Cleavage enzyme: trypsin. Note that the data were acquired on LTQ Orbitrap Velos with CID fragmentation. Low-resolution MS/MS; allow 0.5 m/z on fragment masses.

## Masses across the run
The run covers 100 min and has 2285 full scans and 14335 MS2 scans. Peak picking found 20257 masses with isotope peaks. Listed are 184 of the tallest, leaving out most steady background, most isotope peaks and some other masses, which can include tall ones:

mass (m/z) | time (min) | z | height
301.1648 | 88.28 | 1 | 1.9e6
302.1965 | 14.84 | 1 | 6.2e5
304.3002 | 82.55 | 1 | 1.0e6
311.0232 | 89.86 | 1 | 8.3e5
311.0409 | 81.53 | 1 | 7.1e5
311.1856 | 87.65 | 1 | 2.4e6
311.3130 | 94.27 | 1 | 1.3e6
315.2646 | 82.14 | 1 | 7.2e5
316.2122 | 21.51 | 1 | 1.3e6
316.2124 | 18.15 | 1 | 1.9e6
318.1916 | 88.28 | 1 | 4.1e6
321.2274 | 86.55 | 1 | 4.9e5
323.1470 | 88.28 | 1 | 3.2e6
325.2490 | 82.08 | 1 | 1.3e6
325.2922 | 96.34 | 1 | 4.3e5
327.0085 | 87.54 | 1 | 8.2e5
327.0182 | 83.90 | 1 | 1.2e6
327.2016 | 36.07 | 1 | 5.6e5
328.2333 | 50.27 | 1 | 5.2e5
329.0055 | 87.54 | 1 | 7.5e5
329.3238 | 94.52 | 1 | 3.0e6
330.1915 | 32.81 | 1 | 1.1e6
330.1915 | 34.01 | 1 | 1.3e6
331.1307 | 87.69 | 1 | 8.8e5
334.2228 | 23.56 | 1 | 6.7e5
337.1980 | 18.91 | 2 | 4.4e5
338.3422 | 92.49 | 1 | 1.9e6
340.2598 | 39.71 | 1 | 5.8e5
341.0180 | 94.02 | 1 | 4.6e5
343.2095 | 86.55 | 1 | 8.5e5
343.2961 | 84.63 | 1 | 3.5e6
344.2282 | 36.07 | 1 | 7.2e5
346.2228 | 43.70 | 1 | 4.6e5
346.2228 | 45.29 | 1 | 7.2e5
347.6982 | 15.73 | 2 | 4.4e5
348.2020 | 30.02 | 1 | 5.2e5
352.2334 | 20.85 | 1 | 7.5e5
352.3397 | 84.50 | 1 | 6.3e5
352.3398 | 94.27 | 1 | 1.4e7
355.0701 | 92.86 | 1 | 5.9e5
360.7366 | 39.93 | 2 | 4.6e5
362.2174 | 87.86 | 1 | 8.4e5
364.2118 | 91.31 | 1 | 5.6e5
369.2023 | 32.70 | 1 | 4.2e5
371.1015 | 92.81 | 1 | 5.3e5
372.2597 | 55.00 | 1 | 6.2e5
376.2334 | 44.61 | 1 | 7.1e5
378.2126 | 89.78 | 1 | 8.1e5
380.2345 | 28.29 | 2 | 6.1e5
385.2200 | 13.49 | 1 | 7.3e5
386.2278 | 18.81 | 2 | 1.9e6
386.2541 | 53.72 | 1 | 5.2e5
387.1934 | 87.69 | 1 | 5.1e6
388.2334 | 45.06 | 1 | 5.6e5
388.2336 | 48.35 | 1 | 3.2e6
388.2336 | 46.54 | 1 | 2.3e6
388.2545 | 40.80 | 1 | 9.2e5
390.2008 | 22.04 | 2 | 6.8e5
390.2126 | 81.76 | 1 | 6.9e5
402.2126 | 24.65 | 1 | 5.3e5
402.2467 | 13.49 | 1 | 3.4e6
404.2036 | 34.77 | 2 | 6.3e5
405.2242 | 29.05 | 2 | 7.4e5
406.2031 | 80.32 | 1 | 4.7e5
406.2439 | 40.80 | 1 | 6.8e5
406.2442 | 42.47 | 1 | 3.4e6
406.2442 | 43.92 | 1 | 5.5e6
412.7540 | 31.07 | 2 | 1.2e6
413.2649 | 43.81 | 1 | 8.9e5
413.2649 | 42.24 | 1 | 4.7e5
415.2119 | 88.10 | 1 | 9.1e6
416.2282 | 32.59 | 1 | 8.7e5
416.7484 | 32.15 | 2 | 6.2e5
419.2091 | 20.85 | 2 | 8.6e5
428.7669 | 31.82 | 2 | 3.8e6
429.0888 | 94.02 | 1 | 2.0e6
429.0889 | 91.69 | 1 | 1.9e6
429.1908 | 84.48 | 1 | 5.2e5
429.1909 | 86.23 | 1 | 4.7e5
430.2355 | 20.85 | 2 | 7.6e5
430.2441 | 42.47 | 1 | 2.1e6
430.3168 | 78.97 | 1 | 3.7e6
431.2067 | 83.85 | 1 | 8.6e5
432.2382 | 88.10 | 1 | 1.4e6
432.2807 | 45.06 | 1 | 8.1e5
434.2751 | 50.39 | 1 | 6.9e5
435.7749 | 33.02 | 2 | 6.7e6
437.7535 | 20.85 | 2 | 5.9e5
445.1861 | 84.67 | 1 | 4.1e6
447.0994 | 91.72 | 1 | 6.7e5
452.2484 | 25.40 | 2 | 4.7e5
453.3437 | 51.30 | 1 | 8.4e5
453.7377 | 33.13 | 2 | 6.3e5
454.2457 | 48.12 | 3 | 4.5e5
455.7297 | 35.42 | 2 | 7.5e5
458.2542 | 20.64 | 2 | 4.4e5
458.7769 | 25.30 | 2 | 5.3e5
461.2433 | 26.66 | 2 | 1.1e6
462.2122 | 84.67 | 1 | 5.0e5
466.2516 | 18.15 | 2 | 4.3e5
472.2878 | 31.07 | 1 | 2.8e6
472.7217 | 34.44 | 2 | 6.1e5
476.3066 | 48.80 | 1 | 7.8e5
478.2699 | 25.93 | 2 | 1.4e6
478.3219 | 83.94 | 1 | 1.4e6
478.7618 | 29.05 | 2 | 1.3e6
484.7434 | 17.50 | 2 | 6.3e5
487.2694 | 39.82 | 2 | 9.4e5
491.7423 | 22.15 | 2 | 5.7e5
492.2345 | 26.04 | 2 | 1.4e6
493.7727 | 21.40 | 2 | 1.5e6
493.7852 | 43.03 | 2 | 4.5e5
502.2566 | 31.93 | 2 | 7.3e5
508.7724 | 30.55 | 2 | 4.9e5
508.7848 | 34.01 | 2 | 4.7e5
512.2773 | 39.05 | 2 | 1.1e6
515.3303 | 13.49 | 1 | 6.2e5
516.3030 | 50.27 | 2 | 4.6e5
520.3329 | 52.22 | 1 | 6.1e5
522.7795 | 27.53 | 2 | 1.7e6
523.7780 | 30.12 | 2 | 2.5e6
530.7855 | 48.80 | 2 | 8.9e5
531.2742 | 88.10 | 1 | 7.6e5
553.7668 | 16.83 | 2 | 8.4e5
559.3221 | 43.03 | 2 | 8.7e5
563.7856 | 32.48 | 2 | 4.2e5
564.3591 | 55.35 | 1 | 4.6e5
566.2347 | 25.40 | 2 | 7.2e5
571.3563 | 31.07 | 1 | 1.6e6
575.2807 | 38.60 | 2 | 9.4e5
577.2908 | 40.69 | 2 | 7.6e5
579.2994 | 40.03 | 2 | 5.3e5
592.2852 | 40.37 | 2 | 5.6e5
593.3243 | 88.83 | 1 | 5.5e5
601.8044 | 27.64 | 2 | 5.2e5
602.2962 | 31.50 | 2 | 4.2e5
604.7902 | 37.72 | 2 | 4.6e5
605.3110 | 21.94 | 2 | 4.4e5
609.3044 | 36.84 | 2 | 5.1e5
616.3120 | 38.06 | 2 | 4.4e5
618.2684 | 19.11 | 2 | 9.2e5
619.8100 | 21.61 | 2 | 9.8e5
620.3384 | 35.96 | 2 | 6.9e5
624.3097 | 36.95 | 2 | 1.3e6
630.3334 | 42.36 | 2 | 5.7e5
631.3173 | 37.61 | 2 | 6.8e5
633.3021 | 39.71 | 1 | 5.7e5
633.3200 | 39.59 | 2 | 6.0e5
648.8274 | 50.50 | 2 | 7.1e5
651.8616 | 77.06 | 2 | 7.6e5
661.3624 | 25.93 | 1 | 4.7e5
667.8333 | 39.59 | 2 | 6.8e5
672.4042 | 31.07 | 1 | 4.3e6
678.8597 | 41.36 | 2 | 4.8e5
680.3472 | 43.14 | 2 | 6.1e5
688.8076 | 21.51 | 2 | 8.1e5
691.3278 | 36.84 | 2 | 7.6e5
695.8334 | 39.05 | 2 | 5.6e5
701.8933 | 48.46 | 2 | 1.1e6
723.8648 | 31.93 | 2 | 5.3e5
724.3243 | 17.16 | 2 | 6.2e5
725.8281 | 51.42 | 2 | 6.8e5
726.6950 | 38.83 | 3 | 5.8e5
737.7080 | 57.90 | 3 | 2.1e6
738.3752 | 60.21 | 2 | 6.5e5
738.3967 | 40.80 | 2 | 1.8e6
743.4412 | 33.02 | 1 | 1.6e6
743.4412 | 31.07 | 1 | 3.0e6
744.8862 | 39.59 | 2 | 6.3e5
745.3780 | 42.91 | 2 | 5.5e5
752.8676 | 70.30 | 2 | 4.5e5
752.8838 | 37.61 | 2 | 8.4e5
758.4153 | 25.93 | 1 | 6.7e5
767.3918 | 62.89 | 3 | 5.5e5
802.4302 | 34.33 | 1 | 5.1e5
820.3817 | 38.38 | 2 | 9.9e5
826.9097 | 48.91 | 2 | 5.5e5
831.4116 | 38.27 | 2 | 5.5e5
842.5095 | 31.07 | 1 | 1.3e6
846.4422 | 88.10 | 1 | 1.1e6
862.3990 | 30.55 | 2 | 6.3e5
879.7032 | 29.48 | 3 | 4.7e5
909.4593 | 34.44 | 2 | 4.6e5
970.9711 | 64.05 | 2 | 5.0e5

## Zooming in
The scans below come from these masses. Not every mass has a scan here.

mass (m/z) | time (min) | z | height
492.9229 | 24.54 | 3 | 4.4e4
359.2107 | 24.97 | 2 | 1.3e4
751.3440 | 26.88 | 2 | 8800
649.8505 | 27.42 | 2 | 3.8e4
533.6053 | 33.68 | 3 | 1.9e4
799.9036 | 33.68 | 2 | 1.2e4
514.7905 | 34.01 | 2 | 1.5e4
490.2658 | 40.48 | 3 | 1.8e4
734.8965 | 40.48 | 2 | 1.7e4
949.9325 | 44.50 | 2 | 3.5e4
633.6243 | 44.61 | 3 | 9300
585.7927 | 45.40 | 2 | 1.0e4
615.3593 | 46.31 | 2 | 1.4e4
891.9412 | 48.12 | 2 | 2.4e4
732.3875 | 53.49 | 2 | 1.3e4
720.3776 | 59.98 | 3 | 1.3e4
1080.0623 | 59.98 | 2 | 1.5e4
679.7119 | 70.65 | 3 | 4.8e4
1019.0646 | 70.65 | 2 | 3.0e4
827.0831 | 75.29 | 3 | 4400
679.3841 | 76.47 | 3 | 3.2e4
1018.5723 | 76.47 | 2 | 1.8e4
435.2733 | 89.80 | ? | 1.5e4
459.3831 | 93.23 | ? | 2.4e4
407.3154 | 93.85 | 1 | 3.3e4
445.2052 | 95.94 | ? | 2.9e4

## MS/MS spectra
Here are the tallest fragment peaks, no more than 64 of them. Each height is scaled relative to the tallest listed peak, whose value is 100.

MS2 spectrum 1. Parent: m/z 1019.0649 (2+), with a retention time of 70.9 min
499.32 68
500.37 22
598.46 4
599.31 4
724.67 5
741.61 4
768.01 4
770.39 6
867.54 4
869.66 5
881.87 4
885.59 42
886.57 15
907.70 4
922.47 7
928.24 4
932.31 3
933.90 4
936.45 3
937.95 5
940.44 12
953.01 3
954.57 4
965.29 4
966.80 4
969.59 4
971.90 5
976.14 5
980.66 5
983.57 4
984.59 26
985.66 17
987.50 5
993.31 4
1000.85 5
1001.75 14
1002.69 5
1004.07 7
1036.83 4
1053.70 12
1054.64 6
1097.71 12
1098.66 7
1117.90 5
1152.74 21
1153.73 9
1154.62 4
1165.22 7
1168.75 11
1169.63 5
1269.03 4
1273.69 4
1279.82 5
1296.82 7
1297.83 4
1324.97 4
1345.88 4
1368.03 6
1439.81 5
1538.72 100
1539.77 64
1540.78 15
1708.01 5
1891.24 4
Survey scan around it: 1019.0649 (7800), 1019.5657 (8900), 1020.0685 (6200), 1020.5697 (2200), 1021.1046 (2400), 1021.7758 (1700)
First choice: TAVVEGLAQAIVN[Deamidated]GDVPAAIK (very high, 98%)
Annotated peaks:
499.32: y5
500.37: b5
598.46: y6
741.61: b8
770.39: y8
867.54: y9-H2O
869.66: b9
885.59: y9
886.57: y9+i
940.44: b10
984.59: y10
985.66: y10+i
1053.70: b11
1054.64: b11+i
1097.71: y11
1098.66: y11+i
1152.74: b12
1153.73: b12+i
1168.75: y12
1169.63: y12+i
1279.82: y13-NH3
1439.81: b15
1538.72: b16
1539.77: b16+i
1891.24: b20

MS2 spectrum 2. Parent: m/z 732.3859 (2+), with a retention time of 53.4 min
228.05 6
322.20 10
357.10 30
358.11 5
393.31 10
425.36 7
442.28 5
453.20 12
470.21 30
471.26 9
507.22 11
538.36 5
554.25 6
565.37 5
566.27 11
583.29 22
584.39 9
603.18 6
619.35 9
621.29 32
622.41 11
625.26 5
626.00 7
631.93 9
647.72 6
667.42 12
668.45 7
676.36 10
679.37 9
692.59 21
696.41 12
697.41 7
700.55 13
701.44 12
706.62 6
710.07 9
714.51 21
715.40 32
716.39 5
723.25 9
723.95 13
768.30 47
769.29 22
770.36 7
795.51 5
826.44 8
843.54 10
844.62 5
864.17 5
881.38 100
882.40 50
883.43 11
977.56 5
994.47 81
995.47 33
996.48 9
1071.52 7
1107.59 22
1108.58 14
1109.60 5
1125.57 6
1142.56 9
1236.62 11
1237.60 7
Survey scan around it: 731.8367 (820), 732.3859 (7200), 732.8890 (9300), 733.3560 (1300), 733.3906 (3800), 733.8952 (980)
First choice: LNEIILM[Oxidation]NNAFR (very high, 99%)
Annotated peaks:
228.05: b2
322.20: y2
357.10: b3
358.11: b3+i
393.31: y3
442.28: a4
453.20: b4-NH3
470.21: b4
471.26: b4+i
507.22: y4
554.25: y9(2+)
565.37: b5-H2O
566.27: b5-NH3
583.29: b5
584.39: b5+i
603.18: y5-H2O
621.29: y5
622.41: y5+i
679.37: b6-NH3
696.41: b6
697.41: b6+i
723.25: parent-H2O(2+)
768.30: y6
769.29: y6+i
826.44: b7-NH3
843.54: b7
844.62: b7+i
881.38: y7
882.40: y7+i
977.56: y8-NH3
994.47: y8
995.47: y8+i
1071.52: b9
1107.59: y9
1108.58: y9+i
1125.57: b10-NH3
1142.56: b10
1236.62: y10
1237.60: y10+i

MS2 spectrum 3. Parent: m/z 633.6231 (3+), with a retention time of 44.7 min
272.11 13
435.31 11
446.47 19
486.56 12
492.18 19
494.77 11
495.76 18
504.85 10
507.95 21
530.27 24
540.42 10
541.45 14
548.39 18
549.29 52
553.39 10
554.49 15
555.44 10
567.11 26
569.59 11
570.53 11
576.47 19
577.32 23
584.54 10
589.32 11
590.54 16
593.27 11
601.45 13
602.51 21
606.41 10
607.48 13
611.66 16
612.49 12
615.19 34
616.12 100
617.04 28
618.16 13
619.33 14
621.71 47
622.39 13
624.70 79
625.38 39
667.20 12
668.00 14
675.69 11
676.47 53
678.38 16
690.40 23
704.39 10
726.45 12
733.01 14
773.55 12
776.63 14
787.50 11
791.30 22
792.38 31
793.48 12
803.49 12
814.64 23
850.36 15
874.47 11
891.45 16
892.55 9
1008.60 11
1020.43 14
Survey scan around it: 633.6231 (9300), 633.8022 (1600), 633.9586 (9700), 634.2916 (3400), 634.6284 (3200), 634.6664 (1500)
First choice: EAEAM[Oxidation]PYTVVNEGGYPR (very high, 99%)
Annotated peaks:
272.11: y2
435.31: y3
446.47: y8(2+) or b8-H2O(2+)
492.18: y4
495.76: y9(2+) or b9-H2O(2+)
504.85: b9(2+)
549.29: y5
554.49: b10(2+)
676.47: y12(2+)
678.38: y6
704.39: b13(2+)
733.01: b14(2+)
792.38: y7
793.48: y7+i
814.64: b15(2+)
891.45: y8
892.55: y8+i

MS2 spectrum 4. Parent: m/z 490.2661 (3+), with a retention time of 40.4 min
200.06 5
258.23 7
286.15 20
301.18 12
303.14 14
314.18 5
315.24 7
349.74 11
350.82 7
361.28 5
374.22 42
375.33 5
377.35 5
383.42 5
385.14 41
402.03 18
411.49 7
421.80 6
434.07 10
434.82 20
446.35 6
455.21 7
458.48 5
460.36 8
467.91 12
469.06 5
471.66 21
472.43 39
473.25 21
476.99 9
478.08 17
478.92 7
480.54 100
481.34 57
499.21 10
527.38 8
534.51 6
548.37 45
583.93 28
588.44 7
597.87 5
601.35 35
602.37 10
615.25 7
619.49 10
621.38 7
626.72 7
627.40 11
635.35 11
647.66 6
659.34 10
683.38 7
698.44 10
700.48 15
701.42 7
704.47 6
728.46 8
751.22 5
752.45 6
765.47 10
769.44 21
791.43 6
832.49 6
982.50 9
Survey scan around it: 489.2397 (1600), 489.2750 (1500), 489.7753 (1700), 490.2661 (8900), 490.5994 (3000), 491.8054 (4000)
First choice: AQEAVQAAVNIAQR (very high, 99%)
Annotated peaks:
200.06: b2
286.15: y2-NH3
301.18: a3 or y5(2+)
303.14: y2
349.74: b7(2+)
374.22: y3
375.33: y3+i
385.14: b8(2+)
421.80: y8(2+)
434.82: b9(2+)
499.21: b5
548.37: b11(2+)
583.93: b12(2+)
601.35: y5
602.37: y5+i
627.40: b6
635.35: y12(2+)
683.38: y6-NH3
698.44: b7
700.48: y6
701.42: y6+i
752.45: b8-NH3
769.44: b8
982.50: b10

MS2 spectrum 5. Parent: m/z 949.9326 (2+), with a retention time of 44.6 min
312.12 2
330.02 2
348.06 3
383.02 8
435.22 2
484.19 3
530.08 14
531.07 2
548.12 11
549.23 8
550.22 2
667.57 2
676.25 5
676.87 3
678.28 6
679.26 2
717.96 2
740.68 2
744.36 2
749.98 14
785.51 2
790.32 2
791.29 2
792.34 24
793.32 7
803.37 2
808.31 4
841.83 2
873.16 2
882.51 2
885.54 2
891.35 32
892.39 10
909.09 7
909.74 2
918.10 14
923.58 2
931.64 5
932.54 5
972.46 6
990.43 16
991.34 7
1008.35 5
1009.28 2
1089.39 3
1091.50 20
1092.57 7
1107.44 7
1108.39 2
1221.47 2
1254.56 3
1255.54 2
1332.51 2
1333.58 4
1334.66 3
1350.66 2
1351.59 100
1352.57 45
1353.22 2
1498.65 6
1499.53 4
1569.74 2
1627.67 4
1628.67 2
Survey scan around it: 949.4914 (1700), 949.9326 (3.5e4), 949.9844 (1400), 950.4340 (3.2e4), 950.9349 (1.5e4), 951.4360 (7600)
The same neutral mass as scan 3, in a different charge state and at about the same time. The peaks in common include that scan's y3, y5, y6, y7, y8 and y12(2+).
First choice: EAEAM[Oxidation]PYTVVNEGGYPR (very high, 99%)
Annotated peaks:
312.12: b3-H2O
330.02: b3
383.02: b4-H2O
435.22: y3
530.08: b5-H2O
531.07: b5-H2O+i
548.12: b5
549.23: y5
550.22: y5+i
676.25: y12(2+)
678.28: y6
679.26: y6+i
749.98: y13(2+)
785.51: y14(2+)
790.32: b7-H2O
792.34: y7
793.32: y7+i
808.31: b7
885.54: y16(2+)
891.35: y8
892.39: y8+i
972.46: y9-H2O
990.43: y9
991.34: y9+i
1008.35: b9
1009.28: b9+i
1089.39: b10-H2O
1091.50: y10
1092.57: y10+i
1107.44: b10
1108.39: b10+i
1221.47: b11
1254.56: y11
1255.54: y11+i
1332.51: b12-H2O
1350.66: b12
1351.59: y12
1352.57: y12+i
1498.65: y13
1499.53: y13+i
1569.74: y14
1627.67: b15
1628.67: b15+i

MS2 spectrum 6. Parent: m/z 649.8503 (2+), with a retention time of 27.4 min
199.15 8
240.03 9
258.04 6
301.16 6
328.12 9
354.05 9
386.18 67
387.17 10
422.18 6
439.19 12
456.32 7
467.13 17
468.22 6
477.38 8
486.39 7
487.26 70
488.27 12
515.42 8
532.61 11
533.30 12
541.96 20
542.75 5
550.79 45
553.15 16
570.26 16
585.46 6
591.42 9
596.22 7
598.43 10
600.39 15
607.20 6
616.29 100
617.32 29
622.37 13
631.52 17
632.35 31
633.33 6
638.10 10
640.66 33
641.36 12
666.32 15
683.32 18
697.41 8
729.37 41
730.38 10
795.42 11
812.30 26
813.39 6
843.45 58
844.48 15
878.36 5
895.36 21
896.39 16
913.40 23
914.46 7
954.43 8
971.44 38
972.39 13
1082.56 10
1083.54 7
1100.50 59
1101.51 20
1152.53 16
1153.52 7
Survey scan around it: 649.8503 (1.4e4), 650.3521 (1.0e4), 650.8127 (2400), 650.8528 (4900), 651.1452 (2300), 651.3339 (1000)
First choice: VVEQNLETPAAK (very high, 99%)
Annotated peaks:
199.15: b2
328.12: b3
386.18: y4
387.17: y4+i
422.18: y8(2+)
439.19: b4-NH3
456.32: b4
477.38: y9-H2O(2+)
486.39: y9(2+)
487.26: y5
488.27: y5+i
550.79: y10(2+)
553.15: b5-NH3
570.26: b5
591.42: y11-H2O(2+)
600.39: y11(2+)
616.29: y6
617.32: y6+i
640.66: parent-H2O(2+)
666.32: b6-NH3
683.32: b6
729.37: y7
730.38: y7+i
795.42: b7-NH3
812.30: b7
813.39: b7+i
843.45: y8
844.48: y8+i
895.36: b8-H2O
913.40: b8
914.46: b8+i
954.43: y9-NH3
971.44: y9
972.39: y9+i
1082.56: y10-H2O
1100.50: y10
1101.51: y10+i
1152.53: b11
1153.52: b11+i

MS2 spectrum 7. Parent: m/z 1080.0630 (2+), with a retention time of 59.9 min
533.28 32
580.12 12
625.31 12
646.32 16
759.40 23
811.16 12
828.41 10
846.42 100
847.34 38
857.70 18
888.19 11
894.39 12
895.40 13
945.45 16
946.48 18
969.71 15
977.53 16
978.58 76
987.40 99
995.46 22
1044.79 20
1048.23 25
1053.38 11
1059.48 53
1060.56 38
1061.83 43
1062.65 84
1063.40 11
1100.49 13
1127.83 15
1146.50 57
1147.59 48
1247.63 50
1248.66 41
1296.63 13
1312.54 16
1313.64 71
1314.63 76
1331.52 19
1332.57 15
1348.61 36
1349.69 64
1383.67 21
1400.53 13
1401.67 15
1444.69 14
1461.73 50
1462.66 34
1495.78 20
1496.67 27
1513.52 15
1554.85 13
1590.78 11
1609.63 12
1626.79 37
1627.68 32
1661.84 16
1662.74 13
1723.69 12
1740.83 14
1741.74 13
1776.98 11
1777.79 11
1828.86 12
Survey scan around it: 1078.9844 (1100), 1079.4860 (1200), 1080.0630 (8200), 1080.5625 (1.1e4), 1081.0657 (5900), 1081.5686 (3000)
First choice: VSPVDAELTTSNVSLLNSQGK (very high, 99%)
Annotated peaks:
533.28: y5
646.32: y6
759.40: y7
828.41: y8-H2O
846.42: y8
847.34: y8+i
894.39: b9-H2O
895.40: b9-NH3
945.45: y9
987.40: y19(2+)
995.46: b10-H2O
1059.48: y10
1060.56: y10+i
1100.49: b11
1146.50: y11
1147.59: y11+i
1247.63: y12
1248.66: y12+i
1296.63: b13-NH3
1313.64: b13
1348.61: y13
1383.67: b14-NH3
1400.53: b14
1444.69: y14-NH3
1461.73: y14
1462.66: y14+i
1495.78: b15-H2O
1496.67: b15-NH3
1590.78: y15
1626.79: b16
1627.68: b16+i
1661.84: y16
1662.74: y16+i
1740.83: b17
1741.74: b17+i
1776.98: y17
1777.79: y17+i

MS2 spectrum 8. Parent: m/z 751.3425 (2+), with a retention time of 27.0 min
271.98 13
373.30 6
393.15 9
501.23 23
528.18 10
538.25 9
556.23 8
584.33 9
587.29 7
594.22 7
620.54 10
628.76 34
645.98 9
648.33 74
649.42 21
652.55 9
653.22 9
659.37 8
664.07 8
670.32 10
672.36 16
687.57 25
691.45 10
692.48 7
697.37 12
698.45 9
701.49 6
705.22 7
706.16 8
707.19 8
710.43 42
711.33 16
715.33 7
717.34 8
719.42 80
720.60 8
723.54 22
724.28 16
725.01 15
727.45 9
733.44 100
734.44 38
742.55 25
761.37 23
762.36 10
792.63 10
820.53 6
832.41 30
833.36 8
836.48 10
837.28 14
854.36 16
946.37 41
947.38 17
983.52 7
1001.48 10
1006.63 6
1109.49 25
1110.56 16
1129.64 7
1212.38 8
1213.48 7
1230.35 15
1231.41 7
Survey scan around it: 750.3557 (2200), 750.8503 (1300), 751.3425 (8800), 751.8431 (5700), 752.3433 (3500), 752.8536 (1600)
First choice: TGSM[Oxidation]YNAIM[Oxidation]QTPR (very high, 99%)
Annotated peaks:
373.30: y3
393.15: b4
501.23: y4
528.18: a5
538.25: b5-H2O
556.23: b5
628.76: y10(2+)
648.33: y5
649.42: y5+i
653.22: b6-NH3
670.32: b6
672.36: y11(2+)
724.28: b7-NH3
742.55: parent-H2O(2+)
761.37: y6
762.36: y6+i
832.41: y7
833.36: y7+i
837.28: b8-NH3
854.36: b8
946.37: y8
947.38: y8+i
1001.48: b9
1109.49: y9
1110.56: y9+i
1212.38: b11-H2O
1230.35: b11
1231.41: b11+i

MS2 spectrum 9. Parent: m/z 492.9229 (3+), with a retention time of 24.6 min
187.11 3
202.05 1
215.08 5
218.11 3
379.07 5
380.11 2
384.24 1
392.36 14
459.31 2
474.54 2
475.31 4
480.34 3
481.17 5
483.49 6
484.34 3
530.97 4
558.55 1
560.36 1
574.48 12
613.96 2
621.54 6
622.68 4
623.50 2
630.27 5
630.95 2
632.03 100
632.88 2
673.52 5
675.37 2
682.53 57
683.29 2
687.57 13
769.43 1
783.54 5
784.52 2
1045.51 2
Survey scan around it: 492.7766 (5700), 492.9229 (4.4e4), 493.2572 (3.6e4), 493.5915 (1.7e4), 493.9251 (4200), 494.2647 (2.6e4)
First choice: LTDQNELQTISSK (low, 50%); alternatively other (low, 50%)
Annotated peaks:
187.11: a2
215.08: b2
574.48: y10(2+)
632.03: y11(2+)
673.52: y12-H2O(2+)
682.53: y12(2+)

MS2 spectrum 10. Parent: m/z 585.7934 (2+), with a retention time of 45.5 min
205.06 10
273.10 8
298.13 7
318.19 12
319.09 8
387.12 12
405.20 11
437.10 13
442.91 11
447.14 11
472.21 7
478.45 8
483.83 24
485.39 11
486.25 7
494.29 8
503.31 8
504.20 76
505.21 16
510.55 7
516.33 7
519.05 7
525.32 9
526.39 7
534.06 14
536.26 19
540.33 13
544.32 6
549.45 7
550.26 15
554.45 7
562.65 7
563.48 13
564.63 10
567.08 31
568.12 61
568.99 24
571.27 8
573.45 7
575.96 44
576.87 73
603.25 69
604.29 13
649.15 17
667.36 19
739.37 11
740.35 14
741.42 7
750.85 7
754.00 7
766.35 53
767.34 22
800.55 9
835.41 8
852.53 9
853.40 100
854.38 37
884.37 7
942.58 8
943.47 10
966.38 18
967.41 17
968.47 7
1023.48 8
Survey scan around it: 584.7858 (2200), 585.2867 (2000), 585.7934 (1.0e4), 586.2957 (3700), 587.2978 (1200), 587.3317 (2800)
First choice: FGLSYVGQDGK (very high, 99%)
Annotated peaks:
205.06: b2
318.19: b3
319.09: y3
387.12: b4-H2O
405.20: b4
447.14: y4
483.83: y9(2+)
503.31: y10-H2O(2+)
504.20: y5
505.21: y5+i
550.26: b5-H2O
568.12: b5
568.99: b5+i
576.87: parent-H2O(2+)
603.25: y6
604.29: y6+i
667.36: b6
766.35: y7
767.34: y7+i
852.53: b8
853.40: y8
854.38: y8+i
966.38: y9
1023.48: y10

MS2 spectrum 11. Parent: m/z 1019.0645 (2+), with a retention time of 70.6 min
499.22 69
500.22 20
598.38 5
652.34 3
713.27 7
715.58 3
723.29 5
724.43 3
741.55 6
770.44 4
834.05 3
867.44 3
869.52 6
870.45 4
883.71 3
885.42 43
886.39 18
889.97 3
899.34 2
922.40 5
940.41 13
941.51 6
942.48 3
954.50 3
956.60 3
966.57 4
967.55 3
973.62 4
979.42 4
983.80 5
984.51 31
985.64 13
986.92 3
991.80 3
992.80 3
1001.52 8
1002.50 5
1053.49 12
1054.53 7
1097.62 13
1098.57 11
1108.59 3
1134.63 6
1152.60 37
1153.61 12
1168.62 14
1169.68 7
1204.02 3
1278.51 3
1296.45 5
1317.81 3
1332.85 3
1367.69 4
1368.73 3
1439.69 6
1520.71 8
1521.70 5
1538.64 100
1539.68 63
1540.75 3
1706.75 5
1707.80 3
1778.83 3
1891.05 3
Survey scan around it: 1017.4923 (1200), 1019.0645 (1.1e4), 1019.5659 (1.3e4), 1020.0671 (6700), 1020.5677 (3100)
Same precursor as scan 1 and at about the same time. The peaks in common include scan 1's b20, y5, y6, y8, y9, y10, y11 and y12.
First choice: TAVVEGLAQAIVN[Deamidated]GDVPAAIK (very high, 98%)
Annotated peaks:
499.22: y5
598.38: y6
652.34: b7-H2O
723.29: b8-H2O
724.43: b8-H2O+i
770.44: y8
834.05: y17(2+)
867.44: y9-H2O
869.52: b9
870.45: b9+i
885.42: y9
886.39: y9+i
922.40: b10-H2O
940.41: b10
941.51: b10+i
966.57: y10-H2O
984.51: y10
985.64: y10+i
1053.49: b11
1054.53: b11+i
1097.62: y11
1134.63: b12-H2O
1152.60: b12
1153.61: b12+i
1168.62: y12
1169.68: y12+i
1278.51: y13-H2O
1367.69: y14
1368.73: y14+i
1439.69: b15
1538.64: b16
1539.68: b16+i
1706.75: b18
1707.80: b18+i
1891.05: b20

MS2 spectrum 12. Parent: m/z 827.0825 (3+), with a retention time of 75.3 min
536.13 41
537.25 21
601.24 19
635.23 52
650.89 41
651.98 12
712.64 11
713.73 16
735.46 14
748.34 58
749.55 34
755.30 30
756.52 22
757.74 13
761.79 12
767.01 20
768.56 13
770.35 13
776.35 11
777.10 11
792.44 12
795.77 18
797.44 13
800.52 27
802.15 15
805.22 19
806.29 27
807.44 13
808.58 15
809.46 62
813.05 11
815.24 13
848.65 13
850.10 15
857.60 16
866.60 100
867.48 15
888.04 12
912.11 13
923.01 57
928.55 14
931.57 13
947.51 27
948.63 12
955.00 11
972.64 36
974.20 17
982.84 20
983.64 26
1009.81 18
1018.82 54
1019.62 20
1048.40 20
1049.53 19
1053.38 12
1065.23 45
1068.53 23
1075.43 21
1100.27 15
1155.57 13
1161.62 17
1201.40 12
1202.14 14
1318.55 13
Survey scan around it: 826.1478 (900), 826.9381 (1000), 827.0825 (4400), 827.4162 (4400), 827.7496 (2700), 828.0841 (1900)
First choice: TNDIAGDGTTTATVLTQAIVNAGM[Oxidation]K (high, 90%)
Annotated peaks:
536.13: y5
635.23: y6
650.89: b14-H2O(2+)
748.34: y7
767.01: b16(2+)
866.60: b18(2+)
923.01: b19(2+)
947.51: y9
948.63: y9+i
972.64: b20(2+)
982.84: y20(2+)
1018.82: y21(2+)
1048.40: y10
1065.23: b22(2+)
1161.62: y11
1318.55: b14

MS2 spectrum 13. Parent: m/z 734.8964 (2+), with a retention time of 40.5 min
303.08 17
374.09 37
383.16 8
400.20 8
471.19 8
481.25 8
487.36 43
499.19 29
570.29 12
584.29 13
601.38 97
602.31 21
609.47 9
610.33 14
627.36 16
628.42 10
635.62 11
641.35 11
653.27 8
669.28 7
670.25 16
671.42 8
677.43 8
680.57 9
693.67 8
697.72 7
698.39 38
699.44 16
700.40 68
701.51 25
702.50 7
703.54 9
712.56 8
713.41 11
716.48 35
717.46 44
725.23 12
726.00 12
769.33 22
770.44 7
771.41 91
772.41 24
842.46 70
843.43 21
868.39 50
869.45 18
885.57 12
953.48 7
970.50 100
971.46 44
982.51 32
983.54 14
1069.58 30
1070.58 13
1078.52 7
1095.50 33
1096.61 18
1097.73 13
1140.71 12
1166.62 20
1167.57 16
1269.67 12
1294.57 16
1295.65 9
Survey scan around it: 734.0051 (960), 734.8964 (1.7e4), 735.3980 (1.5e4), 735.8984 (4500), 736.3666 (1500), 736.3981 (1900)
The same neutral mass as scan 4, at another charge and at about the same time. Recurring here: that scan's b6, b7, b8, b10, y2, y3, y5 and y6.
First choice: AQEAVQAAVNIAQR (very high, 99%)
Annotated peaks:
303.08: y2
374.09: y3
383.16: b4-NH3
400.20: b4
471.19: a5
481.25: b5-H2O
487.36: y4
499.19: b5
584.29: y5-NH3
601.38: y5
602.31: y5+i
610.33: b6-NH3
627.36: b6
698.39: b7
699.44: b7+i
700.40: y6
701.51: y6+i
769.33: b8
770.44: b8+i
771.41: y7
772.41: y7+i
842.46: y8
843.43: y8+i
868.39: b9
869.45: b9+i
953.48: y9-NH3
970.50: y9
971.46: y9+i
982.51: b10
983.54: b10+i
1069.58: y10
1070.58: y10+i
1078.52: b11-NH3
1095.50: b11
1096.61: b11+i
1140.71: y11
1166.62: b12
1167.57: b12+i
1269.67: y12
1294.57: b13
1295.65: b13+i

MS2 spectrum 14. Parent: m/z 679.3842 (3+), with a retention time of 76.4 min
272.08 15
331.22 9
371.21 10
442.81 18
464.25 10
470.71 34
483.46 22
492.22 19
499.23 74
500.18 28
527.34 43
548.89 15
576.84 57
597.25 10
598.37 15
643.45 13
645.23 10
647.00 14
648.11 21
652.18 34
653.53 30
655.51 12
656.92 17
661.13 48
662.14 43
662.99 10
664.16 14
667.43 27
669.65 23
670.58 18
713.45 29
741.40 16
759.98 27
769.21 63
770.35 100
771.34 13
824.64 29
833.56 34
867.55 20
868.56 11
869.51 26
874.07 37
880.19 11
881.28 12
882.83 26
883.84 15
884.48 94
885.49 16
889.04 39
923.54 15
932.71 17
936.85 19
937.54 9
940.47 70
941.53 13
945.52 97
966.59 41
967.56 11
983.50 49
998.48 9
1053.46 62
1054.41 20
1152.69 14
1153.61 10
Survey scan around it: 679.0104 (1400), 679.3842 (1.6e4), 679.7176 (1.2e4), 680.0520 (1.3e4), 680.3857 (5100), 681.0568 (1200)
Against scan 11, this peptide measures about 0.98 Da lighter. Recurring here: scan 11's b9, b10, b11, b12, y5, y6, y8 and y17(2+).
First choice: TAVVEGLAQAIVNGDVPAAIK (very high, 99%)
Annotated peaks:
272.08: b3
331.22: y3
371.21: b4
442.81: y9(2+)
470.71: b10(2+)
492.22: y10(2+)
499.23: y5
527.34: b11(2+)
548.89: y11(2+)
576.84: b12(2+)
598.37: y6
653.53: b14-H2O(2+)
713.45: y7
741.40: b8
769.21: y16(2+) or b16(2+)
770.35: y8
771.34: y8+i
833.56: y17(2+)
869.51: b9
882.83: y18(2+)
884.48: y9
885.49: y9+i
889.04: b19(2+)
932.71: y19(2+)
940.47: b10
941.53: b10+i
945.52: b20(2+)
983.50: y10
1053.46: b11
1054.41: b11+i
1152.69: b12
1153.61: b12+i

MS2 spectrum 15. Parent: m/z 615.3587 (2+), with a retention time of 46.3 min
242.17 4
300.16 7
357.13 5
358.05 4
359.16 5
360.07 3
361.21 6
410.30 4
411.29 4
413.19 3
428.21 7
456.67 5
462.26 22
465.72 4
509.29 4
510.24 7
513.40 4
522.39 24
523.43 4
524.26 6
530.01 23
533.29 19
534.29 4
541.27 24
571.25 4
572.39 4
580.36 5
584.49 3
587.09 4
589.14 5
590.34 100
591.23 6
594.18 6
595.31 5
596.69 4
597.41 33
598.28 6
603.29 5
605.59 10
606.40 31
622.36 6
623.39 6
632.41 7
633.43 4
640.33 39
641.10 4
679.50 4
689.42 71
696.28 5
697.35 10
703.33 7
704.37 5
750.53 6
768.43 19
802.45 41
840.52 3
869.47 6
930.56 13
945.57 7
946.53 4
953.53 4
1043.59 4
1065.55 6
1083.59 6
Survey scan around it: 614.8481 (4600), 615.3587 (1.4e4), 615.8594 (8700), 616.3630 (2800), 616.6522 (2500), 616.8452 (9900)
First choice: GELQLVGATTIK (very high, 99%)
Annotated peaks:
242.17: y2-H2O
300.16: b3
361.21: y3
428.21: b4
462.26: y4
465.72: y9(2+)
522.39: y10(2+)
524.26: b5-NH3
533.29: y5
534.29: y5+i
541.27: b5
590.34: y6
591.23: y6+i
606.40: parent-H2O(2+)
622.36: b6-H2O
623.39: b6-NH3
640.33: b6
689.42: y7
697.35: b7
768.43: b8
802.45: y8
869.47: b9
930.56: y9
953.53: b10-NH3
1043.59: y10
1065.55: b11-H2O
1083.59: b11

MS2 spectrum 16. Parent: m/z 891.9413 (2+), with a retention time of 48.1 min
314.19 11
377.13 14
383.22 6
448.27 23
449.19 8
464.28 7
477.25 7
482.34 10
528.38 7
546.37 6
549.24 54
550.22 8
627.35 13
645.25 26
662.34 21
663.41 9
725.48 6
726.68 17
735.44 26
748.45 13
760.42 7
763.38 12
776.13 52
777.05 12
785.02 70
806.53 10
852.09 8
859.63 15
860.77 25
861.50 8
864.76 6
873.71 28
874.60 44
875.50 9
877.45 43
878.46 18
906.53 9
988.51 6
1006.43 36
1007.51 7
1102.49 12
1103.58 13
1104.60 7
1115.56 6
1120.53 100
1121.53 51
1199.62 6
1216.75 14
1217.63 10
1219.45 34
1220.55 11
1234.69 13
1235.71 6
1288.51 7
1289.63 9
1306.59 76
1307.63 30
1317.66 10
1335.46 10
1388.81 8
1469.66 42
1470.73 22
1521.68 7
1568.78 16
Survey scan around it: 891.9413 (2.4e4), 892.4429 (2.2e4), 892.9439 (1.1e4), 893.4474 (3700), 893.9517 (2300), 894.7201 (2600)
First choice: TIVYSVNENTLTADDK (very high, 99%)
Annotated peaks:
314.19: b3
377.13: y3
448.27: y4
449.19: y4+i
477.25: b4
546.37: b5-H2O
549.24: y5
550.22: y5+i
645.25: y6-NH3 or b6-H2O
662.34: y6
735.44: y13(2+)
760.42: b7-NH3
763.38: y7
785.02: y14(2+)
877.45: y8
878.46: y8+i
906.53: b8
988.51: y9-H2O
1006.43: y9
1007.51: y9+i
1102.49: y10-H2O
1103.58: b10-H2O
1120.53: y10
1219.45: y11
1220.55: y11+i
1234.69: b11
1235.71: b11+i
1288.51: y12-H2O
1289.63: y12-NH3
1306.59: y12
1307.63: y12+i
1317.66: b12-H2O
1388.81: b13-H2O
1469.66: y13
1470.73: y13+i
1521.68: b14
1568.78: y14

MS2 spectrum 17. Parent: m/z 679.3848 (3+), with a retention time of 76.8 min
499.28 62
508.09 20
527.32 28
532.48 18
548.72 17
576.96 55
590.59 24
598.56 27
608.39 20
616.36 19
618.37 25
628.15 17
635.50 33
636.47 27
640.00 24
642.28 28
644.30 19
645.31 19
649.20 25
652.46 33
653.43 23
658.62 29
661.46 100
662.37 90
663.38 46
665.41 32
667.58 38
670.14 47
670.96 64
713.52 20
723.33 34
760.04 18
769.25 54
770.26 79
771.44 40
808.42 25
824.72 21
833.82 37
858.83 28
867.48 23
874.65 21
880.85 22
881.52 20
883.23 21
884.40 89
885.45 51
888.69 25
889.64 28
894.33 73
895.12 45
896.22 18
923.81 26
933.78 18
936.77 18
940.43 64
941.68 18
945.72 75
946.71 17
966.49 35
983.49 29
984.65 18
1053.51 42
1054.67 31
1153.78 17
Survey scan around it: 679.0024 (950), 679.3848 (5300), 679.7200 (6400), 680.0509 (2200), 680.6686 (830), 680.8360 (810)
Same precursor as scan 14 and at about the same time. Shared peaks include scan 14's b20(2+), y5, y8, y9, y10, y11(2+), y17(2+) and y18(2+).
First choice: TAVVEGLAQAIVNGDVPAAIK (very high, 99%)
Annotated peaks:
499.28: y5
527.32: b11(2+)
548.72: y11(2+)
576.96: b12(2+)
642.28: a7
723.33: b8-H2O
769.25: b16(2+) or y16(2+)
770.26: y8
771.44: y8+i
833.82: y17(2+)
883.23: y18(2+)
884.40: y9
885.45: y9+i
940.43: b10
945.72: b20(2+)
983.49: y10
984.65: y10+i
1053.51: b11
1054.67: b11+i

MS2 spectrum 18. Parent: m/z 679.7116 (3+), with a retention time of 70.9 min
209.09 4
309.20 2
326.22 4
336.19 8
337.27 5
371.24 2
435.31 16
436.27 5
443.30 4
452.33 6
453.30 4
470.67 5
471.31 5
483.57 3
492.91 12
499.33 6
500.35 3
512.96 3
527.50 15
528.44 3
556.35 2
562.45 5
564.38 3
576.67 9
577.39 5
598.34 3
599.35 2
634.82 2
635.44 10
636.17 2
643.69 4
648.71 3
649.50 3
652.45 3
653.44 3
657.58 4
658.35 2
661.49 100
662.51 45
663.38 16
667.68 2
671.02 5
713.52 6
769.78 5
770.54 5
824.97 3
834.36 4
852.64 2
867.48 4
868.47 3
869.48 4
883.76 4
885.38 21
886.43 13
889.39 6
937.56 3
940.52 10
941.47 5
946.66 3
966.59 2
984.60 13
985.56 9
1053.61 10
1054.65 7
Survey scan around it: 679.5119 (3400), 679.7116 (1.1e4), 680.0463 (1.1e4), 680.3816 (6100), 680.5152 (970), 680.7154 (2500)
The same neutral mass as scan 11, at another charge and at about the same time. Recurring here: scan 11's b9, b10, b11, y5, y6, y9 and y10.
First choice: TAVVEGLAQAIVN[Deamidated]GDVPAAIK (very high, 99%)
Annotated peaks:
371.24: b4
435.31: b9(2+)
492.91: y10(2+)
499.33: y5
527.50: b11(2+)
576.67: b12(2+) or y12-NH3(2+)
598.34: y6
867.48: y9-H2O
869.48: b9
885.38: y9
886.43: y9+i
940.52: b10
941.47: b10+i
984.60: y10
985.56: y10+i
1053.61: b11
1054.65: b11+i

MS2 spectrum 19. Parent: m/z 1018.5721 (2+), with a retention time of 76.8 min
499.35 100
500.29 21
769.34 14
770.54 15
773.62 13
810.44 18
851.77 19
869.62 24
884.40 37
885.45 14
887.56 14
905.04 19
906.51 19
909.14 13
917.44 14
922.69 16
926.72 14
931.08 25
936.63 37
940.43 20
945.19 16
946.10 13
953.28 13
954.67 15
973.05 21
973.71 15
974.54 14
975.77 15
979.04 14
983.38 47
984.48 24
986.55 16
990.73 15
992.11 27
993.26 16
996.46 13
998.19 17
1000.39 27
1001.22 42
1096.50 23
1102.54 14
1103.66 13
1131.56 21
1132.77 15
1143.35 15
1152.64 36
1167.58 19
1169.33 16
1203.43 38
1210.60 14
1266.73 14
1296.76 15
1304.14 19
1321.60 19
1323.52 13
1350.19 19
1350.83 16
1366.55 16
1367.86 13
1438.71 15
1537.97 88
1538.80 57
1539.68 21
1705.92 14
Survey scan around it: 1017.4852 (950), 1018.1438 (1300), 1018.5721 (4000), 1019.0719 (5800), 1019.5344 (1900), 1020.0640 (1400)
The same neutral mass as scan 14, in a different charge state and at about the same time. The peaks in common include scan 14's b9, b10, b12, y5, y8, y9 and y10.
First choice: TAVVEGLAQAIVNGDVPAAIK (very high, 99%)
Annotated peaks:
499.35: y5
770.54: y8
869.62: b9
884.40: y9
885.45: y9+i
940.43: b10
983.38: y10
984.48: y10+i
1096.50: y11
1152.64: b12
1167.58: y12
1266.73: b13
1323.52: b14
1366.55: y14
1438.71: b15
1537.97: b16
1538.80: b16+i
1705.92: b18

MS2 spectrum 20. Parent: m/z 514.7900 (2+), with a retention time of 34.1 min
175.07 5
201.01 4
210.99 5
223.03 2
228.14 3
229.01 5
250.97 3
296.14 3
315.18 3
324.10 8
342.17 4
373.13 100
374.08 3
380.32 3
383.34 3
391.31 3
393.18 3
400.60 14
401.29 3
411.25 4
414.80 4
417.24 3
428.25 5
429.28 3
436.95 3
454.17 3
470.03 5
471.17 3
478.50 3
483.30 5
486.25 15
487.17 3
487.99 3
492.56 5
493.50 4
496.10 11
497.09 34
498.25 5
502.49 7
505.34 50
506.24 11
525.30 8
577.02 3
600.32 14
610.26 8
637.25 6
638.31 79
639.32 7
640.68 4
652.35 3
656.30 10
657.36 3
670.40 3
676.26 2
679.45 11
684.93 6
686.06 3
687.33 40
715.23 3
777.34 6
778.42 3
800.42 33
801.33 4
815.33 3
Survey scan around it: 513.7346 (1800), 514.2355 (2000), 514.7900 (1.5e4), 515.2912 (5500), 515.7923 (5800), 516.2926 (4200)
First choice: EVISNIPTR (very high, 99%)
Annotated peaks:
175.07: y1
201.01: a2
210.99: b2-H2O
229.01: b2
324.10: b3-H2O
342.17: b3
373.13: y3
374.08: y3+i
400.60: y7(2+)
411.25: b4-H2O
486.25: y4
487.17: y4+i
505.34: parent-H2O(2+)
525.30: b5-H2O
600.32: y5
638.31: b6-H2O
656.30: b6
657.36: b6+i
687.33: y6
800.42: y7
801.33: y7+i

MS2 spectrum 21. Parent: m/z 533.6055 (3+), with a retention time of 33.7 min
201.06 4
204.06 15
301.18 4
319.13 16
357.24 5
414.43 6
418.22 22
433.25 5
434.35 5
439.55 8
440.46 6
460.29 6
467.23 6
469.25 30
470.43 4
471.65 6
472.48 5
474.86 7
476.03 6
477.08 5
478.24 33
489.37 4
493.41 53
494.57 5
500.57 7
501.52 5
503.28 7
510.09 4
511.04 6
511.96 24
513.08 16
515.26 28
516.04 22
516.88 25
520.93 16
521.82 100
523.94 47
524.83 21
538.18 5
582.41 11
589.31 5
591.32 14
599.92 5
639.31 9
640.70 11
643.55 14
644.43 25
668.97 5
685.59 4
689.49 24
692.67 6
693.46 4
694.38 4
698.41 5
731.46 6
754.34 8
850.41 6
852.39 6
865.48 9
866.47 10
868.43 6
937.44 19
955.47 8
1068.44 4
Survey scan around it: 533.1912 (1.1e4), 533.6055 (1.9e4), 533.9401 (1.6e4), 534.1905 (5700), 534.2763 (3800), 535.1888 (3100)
First choice: HTVEATDNSIIVDGK (very high, 99%)
Annotated peaks:
204.06: y2
301.18: y3-H2O
319.13: y3
418.22: y4
467.23: b4
469.25: b9-H2O(2+)
478.24: b9(2+)
538.18: b5
582.41: b11-H2O(2+)
591.32: b11(2+)
639.31: b6
640.70: b12(2+)
644.43: y6
689.49: b13-H2O(2+)
698.41: b13(2+)
754.34: b7
868.43: b8
937.44: b9-H2O
955.47: b9
1068.44: b10

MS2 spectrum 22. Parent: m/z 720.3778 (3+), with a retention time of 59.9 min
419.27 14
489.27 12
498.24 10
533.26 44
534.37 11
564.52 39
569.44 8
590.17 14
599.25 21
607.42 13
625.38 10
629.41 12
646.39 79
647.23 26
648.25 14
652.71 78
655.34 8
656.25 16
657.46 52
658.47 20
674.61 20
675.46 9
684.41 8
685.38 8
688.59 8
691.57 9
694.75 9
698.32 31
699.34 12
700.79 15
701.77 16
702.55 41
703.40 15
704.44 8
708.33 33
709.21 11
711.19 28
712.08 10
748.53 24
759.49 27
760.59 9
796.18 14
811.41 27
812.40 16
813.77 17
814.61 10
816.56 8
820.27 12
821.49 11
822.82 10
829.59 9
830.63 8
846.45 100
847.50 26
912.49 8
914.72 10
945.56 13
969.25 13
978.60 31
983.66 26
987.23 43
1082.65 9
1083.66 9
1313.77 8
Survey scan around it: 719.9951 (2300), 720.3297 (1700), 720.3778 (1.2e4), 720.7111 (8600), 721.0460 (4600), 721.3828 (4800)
Same neutral mass as scan 7, at another charge and at about the same time. Recurring here: scan 7's b13, y5, y6, y7, y8, y9 and y19(2+).
First choice: VSPVDAELTTSNVSLLNSQGK (very high, 99%)
Annotated peaks:
419.27: y4
498.24: b5
533.26: y5
534.37: y5+i
646.39: y6
647.23: y6+i
657.46: b13(2+)
698.32: b7
699.34: b7+i
700.79: b14(2+)
748.53: b15-H2O(2+)
759.49: y7
760.59: y7+i
796.18: y15(2+)
811.41: b8
812.40: b8+i
846.45: y8
847.50: y8+i
912.49: b9
914.72: b18(2+)
945.56: y9
978.60: b19(2+)
987.23: y19(2+)
1313.77: b13

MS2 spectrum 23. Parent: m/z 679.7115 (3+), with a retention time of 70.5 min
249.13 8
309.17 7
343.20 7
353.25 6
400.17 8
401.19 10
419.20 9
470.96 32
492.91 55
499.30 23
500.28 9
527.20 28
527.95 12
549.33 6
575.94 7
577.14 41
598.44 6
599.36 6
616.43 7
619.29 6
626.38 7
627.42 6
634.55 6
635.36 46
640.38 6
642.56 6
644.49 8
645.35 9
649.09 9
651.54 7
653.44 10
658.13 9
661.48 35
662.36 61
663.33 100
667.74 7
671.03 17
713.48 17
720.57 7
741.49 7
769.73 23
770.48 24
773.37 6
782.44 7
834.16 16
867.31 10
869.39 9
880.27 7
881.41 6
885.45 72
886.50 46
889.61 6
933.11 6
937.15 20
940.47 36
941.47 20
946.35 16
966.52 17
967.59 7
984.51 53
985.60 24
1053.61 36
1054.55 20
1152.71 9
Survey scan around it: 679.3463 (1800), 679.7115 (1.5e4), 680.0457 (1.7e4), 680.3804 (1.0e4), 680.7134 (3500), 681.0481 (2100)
Same precursor as scan 18 and at about the same time. The peaks in common include scan 18's b10, b11, b11(2+), y5, y6, y9, y10 and y10(2+).
First choice: TAVVEGLAQAIVN[Deamidated]GDVPAAIK (very high, 99%)
Annotated peaks:
343.20: a4
353.25: b4-H2O
470.96: b10(2+)
492.91: y10(2+)
499.30: y5
527.20: b11(2+)
549.33: y11(2+)
575.94: y12-H2O(2+)
577.14: b12(2+)
598.44: y6
634.55: b13(2+)
649.09: y13(2+)
663.33: b14(2+)
713.48: y7
720.57: b15(2+)
741.49: b8
769.73: y16(2+) or b16(2+)
770.48: y8
834.16: y17(2+)
869.39: b9
885.45: y9
886.50: y9+i
889.61: b19(2+)
933.11: y19(2+)
937.15: b20-H2O(2+)
940.47: b10
941.47: b10+i
946.35: b20(2+)
966.52: y10-H2O
967.59: y10-H2O+i
984.51: y10
985.60: y10+i
1053.61: b11
1054.55: b11+i
1152.71: b12

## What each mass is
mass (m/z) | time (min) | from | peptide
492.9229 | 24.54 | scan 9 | LTDQNELQTISSK (only a guess)
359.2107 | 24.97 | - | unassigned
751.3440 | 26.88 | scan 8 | TGSM[Oxidation]YNAIM[Oxidation]QTPR
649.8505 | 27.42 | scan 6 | VVEQNLETPAAK
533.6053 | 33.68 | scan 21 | HTVEATDNSIIVDGK
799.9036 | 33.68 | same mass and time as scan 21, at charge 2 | HTVEATDNSIIVDGK
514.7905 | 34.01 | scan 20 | EVISNIPTR
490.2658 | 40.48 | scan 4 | AQEAVQAAVNIAQR
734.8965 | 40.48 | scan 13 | AQEAVQAAVNIAQR
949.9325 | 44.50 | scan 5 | EAEAM[Oxidation]PYTVVNEGGYPR
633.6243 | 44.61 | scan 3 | EAEAM[Oxidation]PYTVVNEGGYPR
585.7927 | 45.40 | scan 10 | FGLSYVGQDGK
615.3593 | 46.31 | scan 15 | GELQLVGATTIK
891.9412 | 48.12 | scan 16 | TIVYSVNENTLTADDK
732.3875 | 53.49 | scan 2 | LNEIILM[Oxidation]NNAFR
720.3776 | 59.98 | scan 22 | VSPVDAELTTSNVSLLNSQGK
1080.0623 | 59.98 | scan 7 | VSPVDAELTTSNVSLLNSQGK
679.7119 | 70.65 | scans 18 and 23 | TAVVEGLAQAIVN[Deamidated]GDVPAAIK
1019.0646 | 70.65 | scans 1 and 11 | TAVVEGLAQAIVN[Deamidated]GDVPAAIK
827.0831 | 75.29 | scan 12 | TNDIAGDGTTTATVLTQAIVNAGM[Oxidation]K
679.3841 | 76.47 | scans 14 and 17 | TAVVEGLAQAIVNGDVPAAIK
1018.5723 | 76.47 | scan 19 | TAVVEGLAQAIVNGDVPAAIK
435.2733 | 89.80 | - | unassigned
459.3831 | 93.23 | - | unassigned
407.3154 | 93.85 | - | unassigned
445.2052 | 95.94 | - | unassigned